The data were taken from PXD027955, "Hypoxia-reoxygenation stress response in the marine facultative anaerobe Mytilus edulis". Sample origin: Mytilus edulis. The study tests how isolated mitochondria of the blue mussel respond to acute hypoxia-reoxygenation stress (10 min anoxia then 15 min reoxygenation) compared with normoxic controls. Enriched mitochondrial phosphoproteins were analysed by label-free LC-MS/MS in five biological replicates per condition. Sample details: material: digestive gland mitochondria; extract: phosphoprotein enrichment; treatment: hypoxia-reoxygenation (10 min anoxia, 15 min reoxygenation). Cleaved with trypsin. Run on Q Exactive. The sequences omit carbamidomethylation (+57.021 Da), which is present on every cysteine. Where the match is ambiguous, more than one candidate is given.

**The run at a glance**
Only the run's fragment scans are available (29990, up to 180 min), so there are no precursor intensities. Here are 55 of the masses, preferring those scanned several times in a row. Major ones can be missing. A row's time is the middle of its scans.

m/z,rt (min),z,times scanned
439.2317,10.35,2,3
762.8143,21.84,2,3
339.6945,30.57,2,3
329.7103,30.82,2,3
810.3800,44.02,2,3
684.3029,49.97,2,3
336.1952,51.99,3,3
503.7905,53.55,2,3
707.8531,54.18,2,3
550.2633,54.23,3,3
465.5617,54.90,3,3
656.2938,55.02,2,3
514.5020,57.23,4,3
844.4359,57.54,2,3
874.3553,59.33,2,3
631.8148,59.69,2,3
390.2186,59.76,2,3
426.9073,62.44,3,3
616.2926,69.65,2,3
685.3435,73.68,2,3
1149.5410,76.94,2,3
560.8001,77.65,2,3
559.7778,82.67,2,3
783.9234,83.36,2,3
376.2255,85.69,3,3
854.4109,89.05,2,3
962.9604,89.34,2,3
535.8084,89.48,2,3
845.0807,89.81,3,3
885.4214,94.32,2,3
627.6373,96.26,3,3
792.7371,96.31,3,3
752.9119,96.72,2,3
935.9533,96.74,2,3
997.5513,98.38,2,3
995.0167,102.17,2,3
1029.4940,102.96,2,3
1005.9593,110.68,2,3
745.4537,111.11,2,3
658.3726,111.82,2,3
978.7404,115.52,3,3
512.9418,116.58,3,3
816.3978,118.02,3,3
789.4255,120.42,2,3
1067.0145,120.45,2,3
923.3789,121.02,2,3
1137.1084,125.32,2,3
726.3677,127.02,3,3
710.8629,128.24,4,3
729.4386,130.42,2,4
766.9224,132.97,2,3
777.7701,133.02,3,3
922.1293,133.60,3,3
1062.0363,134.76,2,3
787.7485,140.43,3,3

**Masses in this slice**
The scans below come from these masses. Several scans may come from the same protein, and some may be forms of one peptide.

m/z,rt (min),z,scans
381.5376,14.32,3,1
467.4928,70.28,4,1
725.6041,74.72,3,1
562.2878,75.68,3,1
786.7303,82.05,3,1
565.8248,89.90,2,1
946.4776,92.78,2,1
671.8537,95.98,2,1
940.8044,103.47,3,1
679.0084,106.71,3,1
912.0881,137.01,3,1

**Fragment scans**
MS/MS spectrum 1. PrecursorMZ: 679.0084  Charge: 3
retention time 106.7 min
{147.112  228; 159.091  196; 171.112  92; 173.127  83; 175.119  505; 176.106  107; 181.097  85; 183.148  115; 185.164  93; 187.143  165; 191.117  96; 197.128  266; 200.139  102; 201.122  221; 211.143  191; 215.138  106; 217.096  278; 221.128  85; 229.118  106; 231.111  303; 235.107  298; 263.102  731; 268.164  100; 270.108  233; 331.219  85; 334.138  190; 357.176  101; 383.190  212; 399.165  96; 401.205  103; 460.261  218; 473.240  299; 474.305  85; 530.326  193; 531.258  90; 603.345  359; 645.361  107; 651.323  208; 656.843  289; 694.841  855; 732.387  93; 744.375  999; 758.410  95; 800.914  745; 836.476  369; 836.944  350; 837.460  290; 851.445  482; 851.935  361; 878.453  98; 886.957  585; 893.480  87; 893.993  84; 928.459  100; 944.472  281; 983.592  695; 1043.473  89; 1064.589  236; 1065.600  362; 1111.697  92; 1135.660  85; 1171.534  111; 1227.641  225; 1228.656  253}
Likeliest peptide: FDATLVSLQDQLEDERR (prob. 0.99)
Fragment matches:
| m/z | ion |
|---|---|
| 744.375 | y12 2+ |
| 694.841 | y11 2+ |
| 800.914 | y13 2+ |
| 263.102 | b2 |
| 886.957 | y15 2+ |
| 175.119 | y1 |
| 851.445 | y14 2+ |
| 473.240 | y7 2+ |
| 235.107 | a2 |
| 944.472 | y16 2+ |
| 197.128 | internal TL-H2O |
| 201.122 | internal SL |
| 460.261 | y3 |
| 651.323 | y10 2+ |
| 334.138 | b3 |
| 187.143 | internal TL-CO |
| 1171.534 | y9-NH3 |
| 215.138 | internal TL |
| 401.205 | internal DATL |
| 357.176 | internal LQD |
| 878.453 | y15-NH3 2+ |
| 1043.473 | y8-NH3 |
| 331.219 | y2 |
| 173.127 | internal SL-CO |

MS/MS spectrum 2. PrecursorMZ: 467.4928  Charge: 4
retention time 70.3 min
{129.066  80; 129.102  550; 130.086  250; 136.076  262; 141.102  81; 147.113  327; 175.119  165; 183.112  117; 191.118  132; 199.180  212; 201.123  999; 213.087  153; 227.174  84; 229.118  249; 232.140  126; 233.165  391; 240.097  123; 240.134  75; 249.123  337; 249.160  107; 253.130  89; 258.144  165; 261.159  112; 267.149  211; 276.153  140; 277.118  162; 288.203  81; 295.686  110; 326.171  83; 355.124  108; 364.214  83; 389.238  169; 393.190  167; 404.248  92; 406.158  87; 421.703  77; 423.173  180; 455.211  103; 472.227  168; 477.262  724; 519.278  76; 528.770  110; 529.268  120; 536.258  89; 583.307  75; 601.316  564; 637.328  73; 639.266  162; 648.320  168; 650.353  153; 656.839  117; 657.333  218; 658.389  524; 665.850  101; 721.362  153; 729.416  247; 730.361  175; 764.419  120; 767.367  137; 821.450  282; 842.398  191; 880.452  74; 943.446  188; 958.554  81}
Likeliest peptide: LFFEQDETKKPDIEK (prob. 0.99)
Fragment matches:
| m/z | ion |
|---|---|
| 601.316 | y5 |
| 129.102 | y1-H2O |
| 233.165 | a2 |
| 147.113 | y1 |
| 130.086 | y1-NH3 |
| 729.416 | y6 |
| 657.333 | y11-NH3 2+ |
| 730.361 | y12 2+ |
| 389.238 | y3 |
| 258.144 | y2-H2O |
| 721.362 | y12-H2O 2+ |
| 276.153 | y2 |
| 656.839 | y11-H2O 2+ |
| 261.159 | b2 |
| 455.211 | internal PDIE |
| 665.850 | y11 2+ |
| 326.171 | internal PDI |
| 958.554 | y8 |
| 583.307 | y5-H2O |
Likely co-fragmented peptide: DLLLTGHEDGTVK, 3+, precursor 466.58. Ions: b2 229.118, y4 404.248, y5 519.278, y6 648.320, y8 842.398, y9 943.446

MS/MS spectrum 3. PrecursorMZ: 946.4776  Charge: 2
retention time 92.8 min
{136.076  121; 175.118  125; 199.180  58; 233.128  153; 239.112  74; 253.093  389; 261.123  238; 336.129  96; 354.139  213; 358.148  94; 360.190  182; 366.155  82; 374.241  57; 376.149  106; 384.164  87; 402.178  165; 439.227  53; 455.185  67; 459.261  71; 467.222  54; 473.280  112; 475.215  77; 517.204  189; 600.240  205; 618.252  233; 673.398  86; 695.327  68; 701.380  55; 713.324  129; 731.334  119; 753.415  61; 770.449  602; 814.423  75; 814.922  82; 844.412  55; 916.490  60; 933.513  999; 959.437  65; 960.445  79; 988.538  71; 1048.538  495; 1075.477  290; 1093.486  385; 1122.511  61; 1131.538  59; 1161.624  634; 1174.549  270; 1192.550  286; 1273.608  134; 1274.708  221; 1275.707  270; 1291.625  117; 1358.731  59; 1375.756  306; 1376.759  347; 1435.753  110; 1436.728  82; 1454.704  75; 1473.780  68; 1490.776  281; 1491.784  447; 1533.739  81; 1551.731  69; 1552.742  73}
Likeliest peptide: YTHDTILDYPSIGQIR (prob. 0.99)
Fragment matches:
| m/z | ion |
|---|---|
| 933.513 | y8 |
| 1161.624 | y10 |
| 770.449 | y7 |
| 1048.538 | y9 |
| 1491.784 | y13 isotope |
| 253.093 | internal HD |
| 1376.759 | y12 isotope |
| 1375.756 | y12 |
| 1490.776 | y13 |
| 1275.707 | y11 isotope |
| 261.123 | internal YP |
| 618.252 | b5 |
| 1274.708 | y11 |
| 354.139 | internal THD |
| 600.240 | b5-H2O |
| 517.204 | b4 |
| 402.178 | b3 |
| 233.128 | internal YP-CO |
| 713.324 | b6-H2O |
| 175.118 | y1 |
| 136.076 | immonium Y |
| 731.334 | b6 |
| 473.280 | y4 |
| 376.149 | internal DYP |
| 336.129 | internal THD-H2O |
| 384.164 | b3-H2O |
| 673.398 | y6 |
| 814.922 | y14 2+ isotope |
| 960.445 | b8 isotope |
| 814.423 | y14 2+ |
| 239.112 | internal TH |
| 455.185 | internal THDT |
| 959.437 | b8 |
| 753.415 | y7-NH3 |
| 1122.511 | b9 |
| 916.490 | y8-NH3 |
| 1358.731 | y12-NH3 |
| 844.412 | b7 |
| 467.222 | internal HDTI |

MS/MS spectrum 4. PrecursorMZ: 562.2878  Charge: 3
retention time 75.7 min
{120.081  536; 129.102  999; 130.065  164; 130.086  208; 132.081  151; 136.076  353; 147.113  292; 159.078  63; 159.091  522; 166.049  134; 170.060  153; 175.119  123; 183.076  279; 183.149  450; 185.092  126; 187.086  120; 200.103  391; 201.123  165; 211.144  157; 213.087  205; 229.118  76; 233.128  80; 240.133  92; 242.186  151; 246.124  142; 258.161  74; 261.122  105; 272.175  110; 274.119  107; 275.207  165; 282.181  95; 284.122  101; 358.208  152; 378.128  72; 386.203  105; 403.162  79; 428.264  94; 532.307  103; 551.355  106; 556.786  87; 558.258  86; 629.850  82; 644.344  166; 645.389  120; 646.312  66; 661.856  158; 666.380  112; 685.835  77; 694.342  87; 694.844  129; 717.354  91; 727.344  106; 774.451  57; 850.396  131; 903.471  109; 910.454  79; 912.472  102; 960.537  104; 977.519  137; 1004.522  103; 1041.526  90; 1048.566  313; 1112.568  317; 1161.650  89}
Likeliest peptide: AQYPIAEM[Oxidation]VDYLKK (prob. 0.90)
Fragment matches:
| m/z | ion |
|---|---|
| 129.102 | y1-H2O |
| 200.103 | b2 |
| 136.076 | immonium Y |
| 1112.568 | y9 |
| 1048.566 | y9-CH4SO |
| 147.113 | y1 |
| 183.076 | b2-NH3 |
| 130.086 | y1-NH3 |
| 644.344 | b6 |
| 275.207 | y2 |
| 661.856 | y11 2+ |
| 666.380 | y5 |
| 551.355 | y4 |
| 282.181 | internal PIA |
| 1041.526 | y8 |
| 1161.650 | y10-CH4SO |
| 556.786 | y9 2+ |
| 558.258 | internal PIAEM[Oxidation] |

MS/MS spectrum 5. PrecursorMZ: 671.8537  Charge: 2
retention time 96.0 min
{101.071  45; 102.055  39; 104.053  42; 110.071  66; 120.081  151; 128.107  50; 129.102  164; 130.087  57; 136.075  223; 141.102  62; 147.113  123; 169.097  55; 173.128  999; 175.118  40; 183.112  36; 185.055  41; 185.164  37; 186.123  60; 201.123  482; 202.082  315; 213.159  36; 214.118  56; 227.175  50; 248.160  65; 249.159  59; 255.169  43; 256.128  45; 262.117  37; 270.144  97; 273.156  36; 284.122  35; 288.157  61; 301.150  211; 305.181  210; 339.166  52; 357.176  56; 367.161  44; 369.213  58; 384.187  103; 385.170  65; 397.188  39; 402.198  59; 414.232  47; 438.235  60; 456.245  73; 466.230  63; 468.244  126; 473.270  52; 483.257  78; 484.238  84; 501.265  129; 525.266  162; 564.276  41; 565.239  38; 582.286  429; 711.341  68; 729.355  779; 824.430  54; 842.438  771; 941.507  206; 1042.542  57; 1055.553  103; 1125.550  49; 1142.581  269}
Likeliest peptide: SLSNVIFGGYGTK (prob. 0.99)
Fragment matches:
| m/z | ion |
|---|---|
| 173.128 | a2 |
| 729.355 | y7 |
| 842.438 | y8 |
| 201.123 | b2 |
| 582.286 | y6 |
| 202.082 | internal SN |
| 1142.581 | y11 |
| 136.075 | immonium Y |
| 301.150 | internal SNV |
| 305.181 | y3 |
| 941.507 | y9 |
| 129.102 | y1-H2O |
| 525.266 | y5 |
| 120.081 | immonium F |
| 501.265 | b5 |
| 468.244 | y4 |
| 147.113 | y1 |
| 1055.553 | y10 |
| 384.187 | b4-H2O |
| 270.144 | b3-H2O |
| 484.238 | b5-NH3 |
| 483.257 | b5-H2O |
| 711.341 | y7-H2O |
| 385.170 | b4-NH3 |
| 248.160 | y2 |
| 288.157 | b3 |
| 186.123 | internal NV-CO |
| 402.198 | b4 |
| 130.087 | y1-NH3 |
| 214.118 | internal NV |
| 824.430 | y8-H2O |
| 473.270 | a5 |
| 1125.550 | y11-NH3 |
| 414.232 | internal LSNV |
| 564.276 | y6-H2O |
| 262.117 | internal FGG |
| 185.164 | internal VI-CO |
| 183.112 | b2-H2O |
| 213.159 | internal VI |

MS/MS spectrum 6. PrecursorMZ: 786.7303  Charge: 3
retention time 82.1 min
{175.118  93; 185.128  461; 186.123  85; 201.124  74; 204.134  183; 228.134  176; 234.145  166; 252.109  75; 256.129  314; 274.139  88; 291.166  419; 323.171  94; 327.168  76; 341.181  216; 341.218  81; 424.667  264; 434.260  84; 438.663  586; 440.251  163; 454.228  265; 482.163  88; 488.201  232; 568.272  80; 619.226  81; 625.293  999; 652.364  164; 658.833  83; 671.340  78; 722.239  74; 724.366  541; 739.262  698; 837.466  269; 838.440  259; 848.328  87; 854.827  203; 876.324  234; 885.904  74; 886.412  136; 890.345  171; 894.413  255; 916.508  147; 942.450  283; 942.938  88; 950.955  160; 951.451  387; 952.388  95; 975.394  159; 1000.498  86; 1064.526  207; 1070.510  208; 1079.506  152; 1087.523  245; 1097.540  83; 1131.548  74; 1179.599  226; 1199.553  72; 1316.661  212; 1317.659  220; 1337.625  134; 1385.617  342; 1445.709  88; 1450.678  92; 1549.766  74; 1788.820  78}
Likeliest peptide: AISSVINNNEHDGGILVGNYSGK (prob. 0.99)
Fragment matches:
| m/z | ion |
|---|---|
| 625.293 | y6 |
| 724.366 | y7 |
| 185.128 | b2 |
| 291.166 | y3 |
| 942.450 | y18-NH3 2+ |
| 454.228 | y4 |
| 894.413 | y17 2+ |
| 1087.523 | y21 2+ |
| 1179.599 | y12 |
| 1317.659 | y13 isotope |
| 341.181 | b4-H2O |
| 1316.661 | y13 |
| 204.134 | y2 |
| 228.134 | internal IN |
| 440.251 | b5-H2O |
| 950.955 | y18 2+ |
| 886.412 | y17-NH3 2+ isotope |
| 1445.709 | y14 |
| 274.139 | y3-NH3 |
| 1000.498 | y19 2+ |
| 186.123 | y2-H2O |
| 658.833 | y13 2+ |
| 1097.540 | b22-H2O 2+ |
| 341.218 | internal GGIL |
| 568.272 | y5 |
| 201.124 | internal IS |
| 885.904 | y17-NH3 2+ |
Likely co-fragmented peptide: HNDDEQHVWESDSEAFTVSK, 3+, precursor 787.34. Ions: y2 234.145, b2 252.109, y4 434.260, b4 482.163, y6 652.364, b6 739.262, b7 876.324, b8 975.394, y12 1385.617

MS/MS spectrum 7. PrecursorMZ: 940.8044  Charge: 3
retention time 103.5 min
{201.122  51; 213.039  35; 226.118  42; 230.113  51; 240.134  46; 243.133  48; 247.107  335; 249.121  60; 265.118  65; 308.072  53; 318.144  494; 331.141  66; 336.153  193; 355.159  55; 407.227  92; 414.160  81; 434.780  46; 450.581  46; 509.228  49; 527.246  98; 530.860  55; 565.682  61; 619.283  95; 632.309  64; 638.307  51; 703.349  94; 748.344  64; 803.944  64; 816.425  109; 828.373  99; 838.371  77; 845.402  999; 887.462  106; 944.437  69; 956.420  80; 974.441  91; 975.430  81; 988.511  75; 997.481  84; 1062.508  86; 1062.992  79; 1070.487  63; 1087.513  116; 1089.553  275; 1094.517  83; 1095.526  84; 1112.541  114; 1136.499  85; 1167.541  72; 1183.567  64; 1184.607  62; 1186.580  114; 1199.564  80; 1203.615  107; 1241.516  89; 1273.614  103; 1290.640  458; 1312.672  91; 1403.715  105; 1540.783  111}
Likeliest peptide: YTAVPSNDLKDSLAASVLEPGAENETK picked at isotope +1 (prob. 0.90)
Fragment matches:
| m/z | ion |
|---|---|
| 845.402 | y8 |
| 318.144 | b3-H2O |
| 247.107 | b2-H2O |
| 1089.553 | b10 |
| 336.153 | b3 |
| 1087.513 | y10 |
| 1186.580 | y11 |
| 1273.614 | y12 |
| 828.373 | y8-NH3 |
| 527.246 | internal PSNDL |
| 974.441 | y9 |
| 414.160 | internal PSND |
| 956.420 | y9-H2O |
| 944.437 | b9-NH3 |
| 265.118 | b2 |
| 748.344 | y7 |
| 1070.487 | y10-NH3 |
| 355.159 | internal EPGA |
| 230.113 | internal AAS |
| 201.122 | internal SL |
| 243.133 | internal LE |
| 226.118 | internal PGA |

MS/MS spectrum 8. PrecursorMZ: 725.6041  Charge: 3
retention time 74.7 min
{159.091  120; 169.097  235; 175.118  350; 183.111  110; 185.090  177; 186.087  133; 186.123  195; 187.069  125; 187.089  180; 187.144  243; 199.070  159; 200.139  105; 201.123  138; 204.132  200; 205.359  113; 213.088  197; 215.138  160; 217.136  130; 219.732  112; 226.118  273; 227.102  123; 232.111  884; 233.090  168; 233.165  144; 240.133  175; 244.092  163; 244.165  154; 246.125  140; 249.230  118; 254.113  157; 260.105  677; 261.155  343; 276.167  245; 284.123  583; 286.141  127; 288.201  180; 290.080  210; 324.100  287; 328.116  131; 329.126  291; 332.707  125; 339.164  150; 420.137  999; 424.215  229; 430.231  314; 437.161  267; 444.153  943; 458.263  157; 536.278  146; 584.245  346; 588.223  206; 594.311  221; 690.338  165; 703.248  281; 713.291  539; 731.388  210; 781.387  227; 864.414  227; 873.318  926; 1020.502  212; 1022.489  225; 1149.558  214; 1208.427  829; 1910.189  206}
Likeliest peptide: CVCPADYTGDYCECYNK (prob. 0.99)
Fragment matches:
| m/z | ion |
|---|---|
| 420.137 | b3 |
| 444.153 | internal CPAD |
| 873.318 | y6 |
| 232.111 | a2 |
| 1208.427 | y9 |
| 260.105 | b2 |
| 284.123 | internal PAD |
| 713.291 | y5 |
| 584.245 | y4 |
| 261.155 | y2 |
| 329.126 | internal CPA |
| 703.248 | b6 |
| 437.161 | y6 2+ |
| 424.215 | y3 |
| 588.223 | b5 |

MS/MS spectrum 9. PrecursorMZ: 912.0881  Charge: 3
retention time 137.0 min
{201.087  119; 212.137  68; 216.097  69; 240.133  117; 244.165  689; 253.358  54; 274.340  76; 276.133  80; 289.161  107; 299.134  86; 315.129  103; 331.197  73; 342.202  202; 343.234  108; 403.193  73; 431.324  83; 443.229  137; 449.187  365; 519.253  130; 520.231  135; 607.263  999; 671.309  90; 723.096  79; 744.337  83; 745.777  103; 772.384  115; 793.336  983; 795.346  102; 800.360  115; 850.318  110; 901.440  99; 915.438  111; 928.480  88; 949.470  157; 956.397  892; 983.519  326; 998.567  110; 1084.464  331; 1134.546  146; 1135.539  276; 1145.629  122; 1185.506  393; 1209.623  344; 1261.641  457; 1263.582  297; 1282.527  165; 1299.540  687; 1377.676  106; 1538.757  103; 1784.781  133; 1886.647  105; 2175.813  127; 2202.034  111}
Likeliest peptide: GTVNFVNEAFQNIDTQYWSACGGR (prob. 0.90)
Fragment matches:
| m/z | ion |
|---|---|
| 607.263 | y6 |
| 793.336 | y7 |
| 956.397 | y8 |
| 1185.506 | y10 |
| 449.187 | y4 |
| 1084.464 | y9 |
| 1282.527 | y11-H2O |
| 520.231 | y5 |
| 1784.781 | y15-H2O |
| 519.253 | b5 |
| 201.087 | internal EA |
| 240.133 | b3-H2O |
| 915.438 | b9-NH3 |
| 289.161 | y3 |
| 315.129 | internal NEA |
| 276.133 | internal FQ |

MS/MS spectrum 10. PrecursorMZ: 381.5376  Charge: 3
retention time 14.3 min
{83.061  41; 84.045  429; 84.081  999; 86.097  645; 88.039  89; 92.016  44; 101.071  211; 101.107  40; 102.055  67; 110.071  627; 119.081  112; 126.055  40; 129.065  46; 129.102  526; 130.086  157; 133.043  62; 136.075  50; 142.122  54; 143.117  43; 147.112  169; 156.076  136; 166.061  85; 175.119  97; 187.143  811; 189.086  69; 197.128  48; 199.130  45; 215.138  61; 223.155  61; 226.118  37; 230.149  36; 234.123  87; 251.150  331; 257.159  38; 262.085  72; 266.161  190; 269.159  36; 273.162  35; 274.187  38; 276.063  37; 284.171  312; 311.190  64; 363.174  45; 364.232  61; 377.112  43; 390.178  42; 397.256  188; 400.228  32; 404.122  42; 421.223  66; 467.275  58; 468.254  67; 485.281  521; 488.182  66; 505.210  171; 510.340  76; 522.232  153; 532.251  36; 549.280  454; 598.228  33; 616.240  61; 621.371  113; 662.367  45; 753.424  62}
Likeliest peptide: KTCDQLLHK (prob. 0.99)
Fragment matches:
| m/z | ion |
|---|---|
| 84.081 | immonium K-NH3 |
| 86.097 | immonium L/I |
| 110.071 | immonium H |
| 129.102 | y1-H2O |
| 84.045 | immonium Q-NH3 |
| 284.171 | y2 |
| 101.071 | immonium Q |
| 266.161 | y2-H2O |
| 397.256 | y3 |
| 505.210 | b4 |
| 147.112 | y1 |
| 130.086 | y1-NH3 |
| 621.371 | y5-NH3 |
| 88.039 | immonium D |
| 510.340 | y4 |
| 488.182 | b4-NH3 |
| 311.190 | y5-NH3 2+ |
| 133.043 | immonium C(cam) |
| 753.424 | y6 |
| 364.232 | internal LLH |
| 616.240 | b5-NH3 |
| 199.130 | y3 2+ |
| 377.112 | internal TCD |
| 404.122 | internal CDQ |
| 390.178 | b3 |
| 101.107 | a1 |
| 230.149 | b2 |

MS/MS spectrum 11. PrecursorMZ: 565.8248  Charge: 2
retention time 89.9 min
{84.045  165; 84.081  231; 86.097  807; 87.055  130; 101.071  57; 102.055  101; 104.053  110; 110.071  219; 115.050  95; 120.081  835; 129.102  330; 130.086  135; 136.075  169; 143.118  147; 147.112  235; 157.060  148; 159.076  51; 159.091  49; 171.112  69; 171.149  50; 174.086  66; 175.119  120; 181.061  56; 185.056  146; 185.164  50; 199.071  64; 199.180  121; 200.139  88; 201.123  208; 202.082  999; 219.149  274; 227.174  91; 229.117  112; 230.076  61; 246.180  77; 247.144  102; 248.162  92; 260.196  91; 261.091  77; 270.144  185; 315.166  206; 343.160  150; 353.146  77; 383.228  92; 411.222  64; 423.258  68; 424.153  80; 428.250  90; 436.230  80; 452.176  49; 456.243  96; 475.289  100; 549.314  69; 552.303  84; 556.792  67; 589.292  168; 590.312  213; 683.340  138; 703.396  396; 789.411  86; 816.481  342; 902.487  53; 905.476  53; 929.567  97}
Likeliest peptide: SNILIDNLTK (prob. 0.99)
Fragment matches:
| m/z | ion |
|---|---|
| 202.082 | b2 |
| 86.097 | immonium L/I |
| 703.396 | y6 |
| 816.481 | y7 |
| 129.102 | y1-H2O |
| 147.112 | y1 |
| 84.081 | immonium K-NH3 |
| 590.312 | y5 |
| 315.166 | b3 |
| 343.160 | internal IDN |
| 185.056 | b2-NH3 |
| 130.086 | y1-NH3 |
| 87.055 | immonium N |
| 475.289 | y4 |
| 929.567 | y8 |
| 456.243 | internal LIDN |
| 248.162 | y2 |
| 428.250 | b4 |
| 174.086 | a2 |
| 411.222 | b4-NH3 |

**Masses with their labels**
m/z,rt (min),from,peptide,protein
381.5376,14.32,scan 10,KTCDQLLHK,proton-translocating NAD(P)(+) transhydrogenase (A0A8S3VGK0)
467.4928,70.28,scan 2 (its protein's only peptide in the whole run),LFFEQDETKKPDIEK,GST C-terminal domain-containing protein (A0A8S3U0Z7) (rests on one peptide)
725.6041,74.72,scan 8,CVCPADYTGDYCECYNK,Integrin beta (A0A8S3UF43)
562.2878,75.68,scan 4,AQYPIAEM[Oxidation]VDYLKK,proton-translocating NAD(P)(+) transhydrogenase (A0A8S3VGK0)
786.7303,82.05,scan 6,AISSVINNNEHDGGILVGNYSGK,TGM1 (A0A8S3RWN7)
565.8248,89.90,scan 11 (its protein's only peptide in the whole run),SNILIDNLTK,CAPRIN2 (A0A8S3UYI3) (rests on one peptide)
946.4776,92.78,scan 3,YTHDTILDYPSIGQIR,Integrin beta (A0A8S3UF43)
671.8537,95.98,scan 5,SLSNVIFGGYGTK,proton-translocating NAD(P)(+) transhydrogenase (A0A8S3VGK0)
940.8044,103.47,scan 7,YTAVPSNDLKDSLAASVLEPGAENETK picked at isotope +1,TGM1 (A0A8S3RWN7)
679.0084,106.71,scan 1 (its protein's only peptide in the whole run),FDATLVSLQDQLEDERR,Uncharacterized protein (A0A8S3TVE5) (rests on one peptide)
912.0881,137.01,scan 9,GTVNFVNEAFQNIDTQYWSACGGR,Integrin beta (A0A8S3UF43)

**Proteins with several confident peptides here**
- Scans 3, 8 and 9: 3 peptides of Integrin beta (MEDL_52080, A0A8S3UF43). These scans cover residues 40-55, 114-137 and 273-289 of its 543 residues.
- Scans 4, 5 and 10: 3 peptides of proton-translocating NAD(P)(+) transhydrogenase (MEDL_67650, A0A8S3VGK0). These scans cover residues 182-194, 239-252 and 335-343 of its 351 residues.
- Scans 6 and 7: 2 peptides of TGM1 (MEDL_25319, A0A8S3RWN7). These scans cover residues 227-249 and 523-549 of its 696 residues.